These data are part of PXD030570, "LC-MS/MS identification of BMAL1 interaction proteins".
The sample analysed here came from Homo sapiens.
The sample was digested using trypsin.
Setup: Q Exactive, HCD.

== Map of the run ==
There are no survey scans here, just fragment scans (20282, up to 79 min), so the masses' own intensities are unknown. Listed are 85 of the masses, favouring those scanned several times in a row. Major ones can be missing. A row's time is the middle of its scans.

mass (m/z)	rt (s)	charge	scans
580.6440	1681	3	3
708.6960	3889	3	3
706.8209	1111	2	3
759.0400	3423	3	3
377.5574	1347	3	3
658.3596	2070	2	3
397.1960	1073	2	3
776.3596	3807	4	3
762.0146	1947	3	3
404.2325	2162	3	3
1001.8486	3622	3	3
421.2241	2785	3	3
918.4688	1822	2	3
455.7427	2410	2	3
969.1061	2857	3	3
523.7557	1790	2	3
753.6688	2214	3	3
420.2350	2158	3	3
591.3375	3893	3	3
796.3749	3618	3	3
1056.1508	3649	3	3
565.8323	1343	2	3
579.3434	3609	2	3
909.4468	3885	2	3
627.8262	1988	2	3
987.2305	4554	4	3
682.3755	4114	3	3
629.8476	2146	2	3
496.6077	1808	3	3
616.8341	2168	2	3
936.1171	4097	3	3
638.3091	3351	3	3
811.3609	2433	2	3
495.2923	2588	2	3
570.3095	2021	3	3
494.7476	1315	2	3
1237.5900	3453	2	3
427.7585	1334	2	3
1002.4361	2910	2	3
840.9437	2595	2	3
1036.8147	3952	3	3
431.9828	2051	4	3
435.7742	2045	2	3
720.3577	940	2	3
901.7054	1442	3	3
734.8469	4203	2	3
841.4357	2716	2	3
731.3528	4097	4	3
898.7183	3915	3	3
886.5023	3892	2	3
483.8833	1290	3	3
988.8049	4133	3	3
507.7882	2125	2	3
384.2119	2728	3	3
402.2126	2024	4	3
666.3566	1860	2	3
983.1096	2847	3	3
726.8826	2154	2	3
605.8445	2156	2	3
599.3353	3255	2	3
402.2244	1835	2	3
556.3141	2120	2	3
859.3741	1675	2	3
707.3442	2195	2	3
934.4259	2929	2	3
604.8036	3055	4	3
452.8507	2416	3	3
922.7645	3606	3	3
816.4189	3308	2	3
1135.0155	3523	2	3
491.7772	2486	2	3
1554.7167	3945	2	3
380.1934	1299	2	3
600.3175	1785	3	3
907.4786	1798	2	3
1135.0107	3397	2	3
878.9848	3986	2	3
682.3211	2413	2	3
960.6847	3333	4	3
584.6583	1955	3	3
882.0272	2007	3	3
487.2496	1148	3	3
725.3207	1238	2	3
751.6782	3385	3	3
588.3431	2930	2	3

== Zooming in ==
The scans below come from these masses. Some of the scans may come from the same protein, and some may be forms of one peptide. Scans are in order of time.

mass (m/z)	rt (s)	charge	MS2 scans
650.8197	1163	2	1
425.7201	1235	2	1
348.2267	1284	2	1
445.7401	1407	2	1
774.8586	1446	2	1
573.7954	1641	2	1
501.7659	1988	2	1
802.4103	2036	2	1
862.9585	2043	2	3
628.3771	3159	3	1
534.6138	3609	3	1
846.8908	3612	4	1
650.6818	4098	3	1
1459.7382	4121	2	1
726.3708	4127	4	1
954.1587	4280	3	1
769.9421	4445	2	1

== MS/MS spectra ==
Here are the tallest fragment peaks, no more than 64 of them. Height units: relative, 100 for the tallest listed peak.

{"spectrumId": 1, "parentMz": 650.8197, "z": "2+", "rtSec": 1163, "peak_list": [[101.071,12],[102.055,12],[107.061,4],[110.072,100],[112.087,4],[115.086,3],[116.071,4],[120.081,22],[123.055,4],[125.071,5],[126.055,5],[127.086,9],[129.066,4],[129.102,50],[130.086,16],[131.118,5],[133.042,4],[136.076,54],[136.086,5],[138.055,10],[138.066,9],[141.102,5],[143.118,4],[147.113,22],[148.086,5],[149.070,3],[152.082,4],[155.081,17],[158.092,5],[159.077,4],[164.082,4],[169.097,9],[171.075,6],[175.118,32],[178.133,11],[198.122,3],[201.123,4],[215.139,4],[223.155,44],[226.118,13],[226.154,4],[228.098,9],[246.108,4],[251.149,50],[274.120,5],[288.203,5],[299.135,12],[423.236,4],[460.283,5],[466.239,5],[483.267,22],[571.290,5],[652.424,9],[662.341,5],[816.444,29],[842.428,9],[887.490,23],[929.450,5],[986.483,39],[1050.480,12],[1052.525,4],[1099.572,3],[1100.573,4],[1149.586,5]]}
Peptide call: HLGSPM(+15.99)SDVVSR - 90%
Ion assignments: {"imm. H": 110.072, "b2": 251.149, "a2": 223.155, "y10-CH4SO": 986.483, "y1": 175.118, "y10": 1050.480, "y8-CH4SO": 842.428, "y6": 662.341, "y4": 460.283, "y1-NH3": 158.092, "y11-CH4SO iso1": 1100.573, "imm. R-NH3": 112.087, "y11-CH4SO": 1099.572}

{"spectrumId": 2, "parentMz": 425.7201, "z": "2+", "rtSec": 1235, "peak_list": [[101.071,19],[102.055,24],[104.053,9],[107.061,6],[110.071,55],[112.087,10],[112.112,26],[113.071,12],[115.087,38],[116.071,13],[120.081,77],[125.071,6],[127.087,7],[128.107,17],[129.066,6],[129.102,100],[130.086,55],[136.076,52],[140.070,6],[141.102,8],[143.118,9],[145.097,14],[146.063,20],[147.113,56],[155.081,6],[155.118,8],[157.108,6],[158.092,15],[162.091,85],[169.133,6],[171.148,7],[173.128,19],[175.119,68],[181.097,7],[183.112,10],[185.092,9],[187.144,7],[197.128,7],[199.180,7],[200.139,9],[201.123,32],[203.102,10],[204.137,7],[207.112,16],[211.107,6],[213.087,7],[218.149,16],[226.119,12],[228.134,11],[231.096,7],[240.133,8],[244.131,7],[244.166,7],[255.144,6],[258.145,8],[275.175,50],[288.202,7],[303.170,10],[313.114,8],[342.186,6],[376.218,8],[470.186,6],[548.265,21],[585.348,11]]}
Peptide call: (+26.02)-LYGDSAAK - 90%
Ion assignments: {"y1-H2O": 129.102, "y1": 147.113, "y1-NH3": 130.086, "imm. Y": 136.076, "a2": 275.175, "y2-NH3": 201.123, "a1": 112.112, "y6": 548.265, "y2": 218.149, "b2": 303.170, "y2-H2O": 200.139, "y4": 376.218}

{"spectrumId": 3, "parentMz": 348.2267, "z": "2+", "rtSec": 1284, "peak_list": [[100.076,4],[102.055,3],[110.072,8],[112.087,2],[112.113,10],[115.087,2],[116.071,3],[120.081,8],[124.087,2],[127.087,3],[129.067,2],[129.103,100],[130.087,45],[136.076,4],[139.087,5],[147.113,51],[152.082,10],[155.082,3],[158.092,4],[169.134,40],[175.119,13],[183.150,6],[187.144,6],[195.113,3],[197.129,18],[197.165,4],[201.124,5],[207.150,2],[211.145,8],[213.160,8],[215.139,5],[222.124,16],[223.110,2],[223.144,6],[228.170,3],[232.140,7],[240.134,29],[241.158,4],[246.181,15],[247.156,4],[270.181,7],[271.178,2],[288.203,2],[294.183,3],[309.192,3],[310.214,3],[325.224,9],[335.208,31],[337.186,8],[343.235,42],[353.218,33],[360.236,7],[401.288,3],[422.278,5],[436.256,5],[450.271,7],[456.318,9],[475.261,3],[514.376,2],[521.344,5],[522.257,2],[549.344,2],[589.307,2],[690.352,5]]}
Peptide call: (+26.02)-GGVPLVK - 75%
Ion assignments: {"y1-H2O": 129.103, "y1": 147.113, "y1-NH3": 130.087, "b3": 240.134, "b3-H2O": 222.124, "y2": 246.181, "y4": 456.318, "b4": 337.186, "b5": 450.271, "a5": 422.278, "a6": 521.344, "a4": 309.192, "internal VPL": 310.214, "y2-H2O": 228.170, "b6": 549.344}

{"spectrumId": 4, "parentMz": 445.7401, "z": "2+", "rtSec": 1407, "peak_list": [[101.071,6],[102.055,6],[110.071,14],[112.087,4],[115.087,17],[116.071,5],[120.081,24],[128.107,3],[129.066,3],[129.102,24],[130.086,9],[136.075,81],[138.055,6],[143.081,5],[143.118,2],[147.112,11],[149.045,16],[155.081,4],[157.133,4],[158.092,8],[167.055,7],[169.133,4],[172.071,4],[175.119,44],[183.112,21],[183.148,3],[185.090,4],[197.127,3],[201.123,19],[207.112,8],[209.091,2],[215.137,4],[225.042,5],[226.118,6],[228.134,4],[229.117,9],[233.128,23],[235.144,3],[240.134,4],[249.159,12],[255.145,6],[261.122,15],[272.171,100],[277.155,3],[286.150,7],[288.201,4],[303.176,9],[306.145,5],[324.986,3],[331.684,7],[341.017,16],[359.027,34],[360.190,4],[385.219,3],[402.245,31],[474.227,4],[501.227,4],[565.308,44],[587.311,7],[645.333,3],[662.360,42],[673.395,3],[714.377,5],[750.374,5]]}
Peptide call: LDPYVQR - 99%
Ion assignments: {"imm. Y": 136.075, "y1": 175.119, "y4": 565.308, "y5": 662.360, "y3": 402.245, "a2": 201.123, "y2": 303.176, "b2": 229.117, "y1-NH3": 158.092, "y2-NH3": 286.150, "y5++": 331.684, "imm. Q": 101.071, "imm. R-NH3": 112.087, "internal PYV": 360.190, "y5-NH3": 645.333, "y3-NH3": 385.219}
Likely also present: AAYLSDPR, charge 2, m/z 446.73; its peaks: b2 143.081, y2 272.171, b3 306.145, y4 474.227, y5 587.311, y6 750.374

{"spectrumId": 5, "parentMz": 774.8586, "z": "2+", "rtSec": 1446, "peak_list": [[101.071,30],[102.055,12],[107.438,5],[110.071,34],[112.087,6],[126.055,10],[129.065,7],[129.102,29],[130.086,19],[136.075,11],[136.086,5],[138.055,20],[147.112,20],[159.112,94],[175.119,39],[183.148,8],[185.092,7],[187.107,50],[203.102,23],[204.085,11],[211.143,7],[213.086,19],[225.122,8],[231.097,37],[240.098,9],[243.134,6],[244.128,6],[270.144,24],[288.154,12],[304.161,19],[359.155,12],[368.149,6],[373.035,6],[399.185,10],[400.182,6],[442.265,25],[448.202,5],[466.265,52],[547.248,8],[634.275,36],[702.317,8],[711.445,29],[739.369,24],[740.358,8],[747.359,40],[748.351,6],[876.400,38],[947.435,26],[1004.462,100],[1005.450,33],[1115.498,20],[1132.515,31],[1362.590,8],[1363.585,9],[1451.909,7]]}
Peptide call: SVTEQGAELSNEER - 99%
Ion assignments: {"y9": 1004.462, "a2": 159.112, "b2": 187.107, "y6": 747.359, "y1": 175.119, "y7": 876.400, "internal TE": 231.097, "y5": 634.275, "y10": 1132.515, "imm. Q": 101.071, "y8": 947.435, "b3-H2O": 270.144, "internal TE-CO": 203.102, "y10-NH3": 1115.498, "internal TE-H2O": 213.086, "y2": 304.161, "imm. E": 102.055, "internal TEQ": 359.155, "b3": 288.154, "b4-H2O": 399.185, "y12 iso1": 1363.585, "y4": 547.248, "internal EL-H2O": 225.122, "y12": 1362.590, "internal GA": 129.065, "imm. R-NH3": 112.087, "internal EL": 243.134}

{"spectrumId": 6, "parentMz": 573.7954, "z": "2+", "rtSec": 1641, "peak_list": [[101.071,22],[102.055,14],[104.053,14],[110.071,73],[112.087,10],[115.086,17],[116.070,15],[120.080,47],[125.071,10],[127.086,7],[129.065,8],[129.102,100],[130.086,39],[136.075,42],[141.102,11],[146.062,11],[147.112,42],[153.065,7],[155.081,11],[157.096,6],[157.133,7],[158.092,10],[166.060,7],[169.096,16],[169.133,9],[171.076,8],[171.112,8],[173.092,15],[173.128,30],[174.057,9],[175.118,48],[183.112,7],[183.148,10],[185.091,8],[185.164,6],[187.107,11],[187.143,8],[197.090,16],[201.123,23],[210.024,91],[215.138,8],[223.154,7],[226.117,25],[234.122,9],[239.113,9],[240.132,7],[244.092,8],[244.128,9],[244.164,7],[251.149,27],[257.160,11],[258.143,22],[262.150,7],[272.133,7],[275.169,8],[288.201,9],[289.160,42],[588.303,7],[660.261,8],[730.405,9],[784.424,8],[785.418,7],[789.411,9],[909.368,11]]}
Peptide call: (+26.02)-M(+15.99)DKNELVQK - 40%
Ion assignments: {"y1-H2O": 129.102, "y1": 147.112, "y1-NH3": 130.086, "imm. Q": 101.071, "y2-NH3": 258.143, "imm. M": 104.053, "imm. E": 102.055, "a1": 146.062, "y2-H2O": 257.160, "b1": 174.057, "y6": 730.405, "y2": 275.169, "b5": 660.261, "y4++": 244.164}

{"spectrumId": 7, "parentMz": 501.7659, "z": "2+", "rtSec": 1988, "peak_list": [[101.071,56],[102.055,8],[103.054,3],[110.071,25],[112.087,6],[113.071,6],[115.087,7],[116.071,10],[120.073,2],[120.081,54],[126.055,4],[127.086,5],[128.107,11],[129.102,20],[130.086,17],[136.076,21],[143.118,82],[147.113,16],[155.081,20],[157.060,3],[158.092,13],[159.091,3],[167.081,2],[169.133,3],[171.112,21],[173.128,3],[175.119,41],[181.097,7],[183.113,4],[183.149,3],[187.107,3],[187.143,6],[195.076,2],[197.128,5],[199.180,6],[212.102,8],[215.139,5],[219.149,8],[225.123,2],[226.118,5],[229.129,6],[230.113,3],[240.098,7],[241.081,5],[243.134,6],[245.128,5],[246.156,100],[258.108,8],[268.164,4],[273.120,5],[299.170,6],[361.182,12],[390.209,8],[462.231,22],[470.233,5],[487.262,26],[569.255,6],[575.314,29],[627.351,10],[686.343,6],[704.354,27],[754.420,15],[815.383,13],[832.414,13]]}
Peptide call: GLQELTDAR - 99%
Ion assignments: {"y2": 246.156, "a2": 143.118, "imm. Q": 101.071, "y1": 175.119, "y5": 575.314, "y6": 704.354, "y4": 462.231, "b2": 171.112, "y1-NH3": 158.092, "y7": 832.414, "y7-NH3": 815.383, "y3": 361.182, "imm. E": 102.055, "internal QE": 258.108, "internal QE-H2O": 240.098, "b3": 299.170, "internal EL": 243.134, "imm. R-NH3": 112.087, "y6-H2O": 686.343, "internal LT-CO": 187.143, "y2-NH3": 229.129, "internal LT": 215.139, "internal LT-H2O": 197.128, "internal QE-CO": 230.113, "internal EL-H2O": 225.123}

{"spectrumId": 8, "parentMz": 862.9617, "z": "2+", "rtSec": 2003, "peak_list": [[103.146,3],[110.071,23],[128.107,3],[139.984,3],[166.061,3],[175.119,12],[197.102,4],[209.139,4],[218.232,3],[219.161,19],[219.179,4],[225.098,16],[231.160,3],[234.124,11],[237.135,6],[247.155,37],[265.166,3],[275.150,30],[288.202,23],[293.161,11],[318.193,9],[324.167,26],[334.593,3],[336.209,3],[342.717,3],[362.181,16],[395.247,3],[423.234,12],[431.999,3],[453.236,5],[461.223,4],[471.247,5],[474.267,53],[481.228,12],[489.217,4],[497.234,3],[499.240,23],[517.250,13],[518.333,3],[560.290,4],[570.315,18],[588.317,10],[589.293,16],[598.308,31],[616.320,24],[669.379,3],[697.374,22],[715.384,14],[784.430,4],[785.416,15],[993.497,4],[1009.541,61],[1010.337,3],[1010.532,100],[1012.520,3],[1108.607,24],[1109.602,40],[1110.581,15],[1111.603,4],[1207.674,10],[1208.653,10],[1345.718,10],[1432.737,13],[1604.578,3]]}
Peptide call: unassigned

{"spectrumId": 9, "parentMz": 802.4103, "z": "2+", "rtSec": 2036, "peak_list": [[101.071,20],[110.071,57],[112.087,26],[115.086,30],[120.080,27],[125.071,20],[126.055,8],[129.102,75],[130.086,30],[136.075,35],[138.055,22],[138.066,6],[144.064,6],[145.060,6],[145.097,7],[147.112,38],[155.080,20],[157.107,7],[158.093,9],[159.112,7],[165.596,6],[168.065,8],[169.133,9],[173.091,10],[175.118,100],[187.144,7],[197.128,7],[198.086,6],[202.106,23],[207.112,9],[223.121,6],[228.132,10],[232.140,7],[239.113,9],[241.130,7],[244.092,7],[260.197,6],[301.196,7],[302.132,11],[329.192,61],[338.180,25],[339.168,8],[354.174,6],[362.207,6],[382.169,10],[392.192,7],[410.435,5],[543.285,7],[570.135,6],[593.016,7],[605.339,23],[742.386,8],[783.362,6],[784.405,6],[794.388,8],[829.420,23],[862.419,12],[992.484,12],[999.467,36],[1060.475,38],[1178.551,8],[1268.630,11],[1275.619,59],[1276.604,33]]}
Peptide call: ATRPWYSHPVYAR - 99%
Ion assignments: {"y1": 175.118, "b3": 329.192, "y10": 1275.619, "imm. H": 110.071, "b8": 999.467, "imm. Y": 136.075, "imm. R-NH3": 112.087, "y5": 605.339, "y7": 829.420, "b2-H2O": 155.080, "b7": 862.419, "y8": 992.484, "b2": 173.091, "internal PV-CO": 169.133, "y1-NH3": 158.093, "y6": 742.386, "y9": 1178.551, "internal PV": 197.128, "y1-H2O": 157.107, "a3": 301.196, "a2": 145.097, "y3-NH3": 392.192}

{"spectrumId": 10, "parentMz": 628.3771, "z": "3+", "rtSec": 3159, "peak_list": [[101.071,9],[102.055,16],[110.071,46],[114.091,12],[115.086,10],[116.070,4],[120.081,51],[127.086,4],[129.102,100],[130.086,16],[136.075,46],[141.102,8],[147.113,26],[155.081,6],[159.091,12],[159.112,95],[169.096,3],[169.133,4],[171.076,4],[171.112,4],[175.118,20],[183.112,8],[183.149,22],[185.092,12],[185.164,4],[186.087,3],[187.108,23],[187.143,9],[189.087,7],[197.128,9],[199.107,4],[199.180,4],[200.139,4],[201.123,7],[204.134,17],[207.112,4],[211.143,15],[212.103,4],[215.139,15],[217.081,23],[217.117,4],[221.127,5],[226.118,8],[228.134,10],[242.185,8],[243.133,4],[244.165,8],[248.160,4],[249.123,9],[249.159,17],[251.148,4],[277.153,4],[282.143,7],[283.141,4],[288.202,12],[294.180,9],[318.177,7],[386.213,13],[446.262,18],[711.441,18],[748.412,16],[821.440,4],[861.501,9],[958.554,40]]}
Peptide call: LKEIINITPLGSSELKK - 90%
Ion assignments: {"y1-H2O": 129.102, "y9": 958.554, "y1": 147.113, "b6": 711.441, "imm. E": 102.055, "y7": 748.412, "y1-NH3": 130.086, "y8": 861.501, "b2": 242.185}

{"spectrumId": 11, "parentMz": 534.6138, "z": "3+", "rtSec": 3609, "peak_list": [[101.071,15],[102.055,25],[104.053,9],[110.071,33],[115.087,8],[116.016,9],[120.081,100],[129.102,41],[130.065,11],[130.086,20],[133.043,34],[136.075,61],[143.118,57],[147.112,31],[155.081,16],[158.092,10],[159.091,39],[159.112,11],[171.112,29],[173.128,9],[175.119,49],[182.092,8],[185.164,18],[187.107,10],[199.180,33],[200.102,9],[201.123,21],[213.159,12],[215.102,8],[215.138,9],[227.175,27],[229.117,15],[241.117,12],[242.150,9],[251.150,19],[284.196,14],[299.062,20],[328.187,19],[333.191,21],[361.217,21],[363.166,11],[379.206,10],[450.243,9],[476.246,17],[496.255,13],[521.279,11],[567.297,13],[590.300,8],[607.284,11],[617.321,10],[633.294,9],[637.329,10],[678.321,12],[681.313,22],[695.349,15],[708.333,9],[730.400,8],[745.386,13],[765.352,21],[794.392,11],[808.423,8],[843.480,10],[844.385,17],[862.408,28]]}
Peptide call: LHQAAC(+57.02)LIQAYWK - 99%
Ion assignments: {"imm. Y": 136.075, "y1-H2O": 129.102, "imm. W": 159.091, "imm. C(cam)": 133.043, "imm. H": 110.071, "y1": 147.112, "b6": 681.313, "y2": 333.191, "y1-NH3": 130.086, "b2": 251.150, "internal IQAY": 476.246, "imm. Q": 101.071, "y5": 695.349, "y3": 496.255, "y4": 567.297, "y5-NH3": 678.321, "internal QAY": 363.166, "b7": 794.392, "b5": 521.279, "b3": 379.206, "b4": 450.243, "y6": 808.423}

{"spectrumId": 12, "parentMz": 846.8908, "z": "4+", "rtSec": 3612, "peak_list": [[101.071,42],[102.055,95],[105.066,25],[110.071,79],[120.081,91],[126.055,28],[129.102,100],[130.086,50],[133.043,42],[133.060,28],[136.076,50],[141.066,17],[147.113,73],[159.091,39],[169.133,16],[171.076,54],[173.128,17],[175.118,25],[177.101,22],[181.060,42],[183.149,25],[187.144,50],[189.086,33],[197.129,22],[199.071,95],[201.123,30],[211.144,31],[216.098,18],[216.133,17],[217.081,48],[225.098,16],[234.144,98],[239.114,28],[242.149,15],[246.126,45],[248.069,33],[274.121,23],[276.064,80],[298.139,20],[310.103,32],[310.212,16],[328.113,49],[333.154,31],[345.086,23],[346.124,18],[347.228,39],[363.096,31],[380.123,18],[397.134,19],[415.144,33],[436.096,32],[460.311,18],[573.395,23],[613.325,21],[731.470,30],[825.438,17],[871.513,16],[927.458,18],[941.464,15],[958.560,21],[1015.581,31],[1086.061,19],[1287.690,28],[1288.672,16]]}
Peptide call: no confident match

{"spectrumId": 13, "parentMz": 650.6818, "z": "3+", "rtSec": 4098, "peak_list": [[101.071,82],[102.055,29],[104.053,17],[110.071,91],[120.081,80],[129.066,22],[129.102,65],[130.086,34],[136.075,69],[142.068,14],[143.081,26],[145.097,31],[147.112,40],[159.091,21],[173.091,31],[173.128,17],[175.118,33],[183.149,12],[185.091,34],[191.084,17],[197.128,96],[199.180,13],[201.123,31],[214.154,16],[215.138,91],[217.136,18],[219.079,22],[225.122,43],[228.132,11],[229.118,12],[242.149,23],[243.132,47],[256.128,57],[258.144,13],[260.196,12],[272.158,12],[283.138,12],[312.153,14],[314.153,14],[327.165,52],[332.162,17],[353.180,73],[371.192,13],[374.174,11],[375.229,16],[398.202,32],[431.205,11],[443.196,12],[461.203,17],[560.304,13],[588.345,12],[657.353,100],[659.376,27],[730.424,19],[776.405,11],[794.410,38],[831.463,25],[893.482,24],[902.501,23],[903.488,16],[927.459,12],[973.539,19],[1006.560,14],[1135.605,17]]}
Peptide call: ELQLSMLEIVHPGQVEK - 99%
Ion assignments: {"y6": 657.353, "imm. H": 110.071, "a2": 215.138, "imm. Q": 101.071, "b3-H2O": 353.180, "y1-H2O": 129.102, "b2": 243.132, "b2-H2O": 225.122, "y1": 147.112, "y7": 794.410, "y1-NH3": 130.086, "a1": 102.055, "y8": 893.482, "imm. M": 104.053, "y10": 1135.605, "internal LSM": 332.162, "internal SMLE": 461.203, "y9": 1006.560, "internal LSM-H2O": 314.153, "b3": 371.192, "y5": 560.304, "y2-H2O": 258.144, "internal PGQ": 283.138, "internal MLE": 374.174, "y7-H2O": 776.405}

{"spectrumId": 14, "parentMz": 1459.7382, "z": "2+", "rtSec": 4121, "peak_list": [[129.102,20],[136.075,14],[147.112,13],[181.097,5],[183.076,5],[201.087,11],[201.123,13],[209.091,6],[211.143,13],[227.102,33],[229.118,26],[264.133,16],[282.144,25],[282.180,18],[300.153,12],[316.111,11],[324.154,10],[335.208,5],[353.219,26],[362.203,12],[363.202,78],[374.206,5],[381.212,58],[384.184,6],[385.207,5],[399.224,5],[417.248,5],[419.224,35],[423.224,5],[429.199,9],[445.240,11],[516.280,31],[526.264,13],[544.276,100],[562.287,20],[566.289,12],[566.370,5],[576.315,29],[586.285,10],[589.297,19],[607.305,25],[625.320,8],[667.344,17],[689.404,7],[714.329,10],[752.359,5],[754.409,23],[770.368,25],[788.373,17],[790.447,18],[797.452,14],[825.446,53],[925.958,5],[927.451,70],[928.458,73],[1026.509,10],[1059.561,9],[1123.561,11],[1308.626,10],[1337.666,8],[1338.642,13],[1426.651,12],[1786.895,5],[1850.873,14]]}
Peptide call: (+42.01)-TTPPSVYPLAP(+15.99)GSAAQTNSMVTLGC(+57.02)LVK - 20% / (+42.01)-TTPPSVYPLAPGSAAQTNSM(+15.99)VTLGC(+57.02)LVK - 15%
The peaks do not settle the modification site.
Ion assignments for the leading candidate: {"b2-H2O": 227.102, "y5": 576.315, "b6-H2O": 607.305, "b7-H2O": 770.368, "y1-H2O": 129.102, "y7": 790.447, "b7": 788.373, "imm. Y": 136.075, "y1": 147.112, "b13-H2O": 1308.626, "b3-H2O": 324.154, "y26++": 1337.666, "b6": 625.320, "y6": 689.404}

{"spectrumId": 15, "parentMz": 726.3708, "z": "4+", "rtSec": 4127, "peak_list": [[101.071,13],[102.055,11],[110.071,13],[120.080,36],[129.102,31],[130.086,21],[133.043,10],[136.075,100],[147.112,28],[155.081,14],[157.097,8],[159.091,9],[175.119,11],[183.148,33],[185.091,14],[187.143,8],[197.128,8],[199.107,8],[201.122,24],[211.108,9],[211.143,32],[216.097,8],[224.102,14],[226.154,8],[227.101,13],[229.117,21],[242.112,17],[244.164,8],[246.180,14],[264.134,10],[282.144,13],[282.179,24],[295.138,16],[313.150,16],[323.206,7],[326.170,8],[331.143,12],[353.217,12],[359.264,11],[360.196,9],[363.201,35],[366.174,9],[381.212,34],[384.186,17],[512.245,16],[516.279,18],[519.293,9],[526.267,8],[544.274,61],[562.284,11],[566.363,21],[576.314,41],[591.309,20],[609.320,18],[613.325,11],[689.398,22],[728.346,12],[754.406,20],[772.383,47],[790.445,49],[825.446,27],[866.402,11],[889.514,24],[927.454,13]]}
Peptide call: (+26.02)-TTPPSVYPLAPGSAAQTNSM(+15.99)VTLGC(+57.02)LVK - 25% / (+26.02)-TTPPSVYPLAP(+15.99)GSAAQTNSMVTLGC(+57.02)LVK - 10%
The peaks do not settle the modification site.
Ion assignments for the leading candidate: {"imm. Y": 136.075, "internal PPSVY": 544.274, "y7": 790.445, "b7": 772.383, "y5": 576.314, "internal PPSV": 381.212, "y1-H2O": 129.102, "y1": 147.112, "internal PLA": 282.179, "a2": 201.122, "y8": 889.514, "y6": 689.398, "y1-NH3": 130.086, "b2": 229.117, "b6-H2O": 591.309, "b6": 609.320, "internal PGSAA": 384.186, "internal PGS": 242.112, "internal APGS": 313.150, "internal PGSAAQ": 512.245, "internal PGS-H2O": 224.102, "y2": 246.180, "internal PPS": 282.144, "imm. Q": 101.071, "internal LGC(+57.02)": 331.143, "y3": 359.264, "imm. C(cam)": 133.043, "internal PPS-H2O": 264.134, "y4": 519.293, "b2-H2O": 211.108, "internal GSA": 216.097, "b3": 326.170}

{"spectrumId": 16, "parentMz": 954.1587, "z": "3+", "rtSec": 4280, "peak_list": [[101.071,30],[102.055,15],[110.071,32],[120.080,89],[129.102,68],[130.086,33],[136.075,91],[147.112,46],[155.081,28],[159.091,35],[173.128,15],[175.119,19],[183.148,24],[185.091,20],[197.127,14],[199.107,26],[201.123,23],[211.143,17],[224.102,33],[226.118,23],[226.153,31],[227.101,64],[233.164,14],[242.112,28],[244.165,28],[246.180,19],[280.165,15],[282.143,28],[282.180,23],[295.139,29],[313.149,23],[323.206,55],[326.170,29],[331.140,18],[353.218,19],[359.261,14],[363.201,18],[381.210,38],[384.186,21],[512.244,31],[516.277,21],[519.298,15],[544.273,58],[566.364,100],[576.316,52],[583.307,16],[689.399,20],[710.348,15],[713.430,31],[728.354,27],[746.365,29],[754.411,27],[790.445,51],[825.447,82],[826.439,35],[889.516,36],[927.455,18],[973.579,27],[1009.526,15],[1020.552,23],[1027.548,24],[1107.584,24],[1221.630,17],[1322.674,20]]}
Peptide call: TTPPSVYPLAPGSAAQTNSMVTLGC(+57.02)LVK - 99%
Ion assignments: {"imm. Y": 136.075, "y1-H2O": 129.102, "internal PPSVY": 544.273, "y5": 576.316, "y7": 790.445, "y1": 147.112, "internal PPSV": 381.210, "y8": 889.516, "y1-NH3": 130.086, "internal PGS-H2O": 224.102, "internal PGSAAQ": 512.244, "imm. Q": 101.071, "b7": 746.365, "internal PGS": 242.112, "b3-H2O": 282.143, "b7-H2O": 728.354, "y10": 1107.584, "b10": 1027.548, "internal APGS": 313.149, "internal PLA": 282.180, "y9": 1020.552, "internal APG": 226.118, "internal PGSAA": 384.186, "y12": 1322.674, "b2-H2O": 185.091, "y6": 689.399, "y2": 246.180, "internal LGC(+57.02)": 331.140, "y11": 1221.630, "b6": 583.307, "y4": 519.298, "y20++": 1009.526, "y3": 359.261}

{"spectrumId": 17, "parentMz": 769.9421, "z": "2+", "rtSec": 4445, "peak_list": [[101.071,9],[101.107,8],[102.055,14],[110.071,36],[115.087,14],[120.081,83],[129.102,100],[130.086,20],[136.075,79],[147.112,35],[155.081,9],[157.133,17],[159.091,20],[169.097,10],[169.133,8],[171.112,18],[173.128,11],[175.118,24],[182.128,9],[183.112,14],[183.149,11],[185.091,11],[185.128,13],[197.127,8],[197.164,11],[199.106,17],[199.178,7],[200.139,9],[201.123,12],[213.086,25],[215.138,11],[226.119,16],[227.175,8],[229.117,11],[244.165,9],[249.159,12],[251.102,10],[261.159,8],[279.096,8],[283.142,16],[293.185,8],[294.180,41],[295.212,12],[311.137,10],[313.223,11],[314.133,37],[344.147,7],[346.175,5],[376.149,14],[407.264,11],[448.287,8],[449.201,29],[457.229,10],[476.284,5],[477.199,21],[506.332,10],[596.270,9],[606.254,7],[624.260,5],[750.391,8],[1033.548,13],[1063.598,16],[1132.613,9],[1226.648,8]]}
Peptide call: KALYSILDEVIFK - 99%
Ion assignments: {"y1-H2O": 129.102, "imm. F": 120.081, "imm. Y": 136.075, "y2": 294.180, "y1": 147.112, "y1-NH3": 130.086, "y9": 1063.598, "b2-NH3": 183.112, "imm. E": 102.055, "b9": 1033.548, "b3-H2O": 295.212, "y3": 407.264, "b3": 313.223, "internal LDEV": 457.229, "y4": 506.332, "b2": 200.139, "b10": 1132.613, "b2-H2O": 182.128, "a1": 101.107, "a4": 448.287, "internal DEV": 344.147, "b4": 476.284}

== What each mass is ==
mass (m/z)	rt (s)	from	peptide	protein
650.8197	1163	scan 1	HLGSPM(+15.99)SDVVSR	IQCB1
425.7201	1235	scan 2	(+26.02)-LYGDSAAK	GEMIN8
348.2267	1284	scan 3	(+26.02)-GGVPLVK (uncertain)	EIF3CL (or a close relative), if the peptide is right
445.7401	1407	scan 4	LDPYVQR	DYNC1H1
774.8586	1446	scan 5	SVTEQGAELSNEER	YWHAZ
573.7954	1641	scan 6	(+26.02)-M(+15.99)DKNELVQK (only a guess)	YWHAZ, if the peptide is right
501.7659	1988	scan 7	GLQELTDAR	IQCB1
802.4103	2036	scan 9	ATRPWYSHPVYAR	GEMIN8
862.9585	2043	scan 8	unknown	-
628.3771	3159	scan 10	LKEIINITPLGSSELKK	IQCB1
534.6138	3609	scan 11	LHQAAC(+57.02)LIQAYWK	IQCB1
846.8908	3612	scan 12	unknown	-
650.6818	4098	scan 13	ELQLSMLEIVHPGQVEK	IQCB1
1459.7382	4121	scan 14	(+42.01)-TTPPSVYPLAP(+15.99)GSAAQTNSMVTLGC(+57.02)LVK (only a guess)	-
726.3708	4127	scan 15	(+26.02)-TTPPSVYPLAPGSAAQTNSM(+15.99)VTLGC(+57.02)LVK (only a guess)	-
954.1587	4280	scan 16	TTPPSVYPLAPGSAAQTNSMVTLGC(+57.02)LVK	-
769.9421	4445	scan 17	KALYSILDEVIFK	IQCB1

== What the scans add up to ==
- Scans 1, 7, 10, 11, 13 and 17: 6 peptides of IQ calmodulin-binding motif-containing protein 1 (IQCB1, Q15051). These scans cover residues 32-48, 205-217, 294-306, 365-381, 446-454 and 469-480 of its 598 residues.
- Scans 2 and 9: 2 peptides of Gem-associated protein 8 (GEMIN8, Q9NWZ8). These scans cover residues 11-23 and 204-211 of its 242 residues.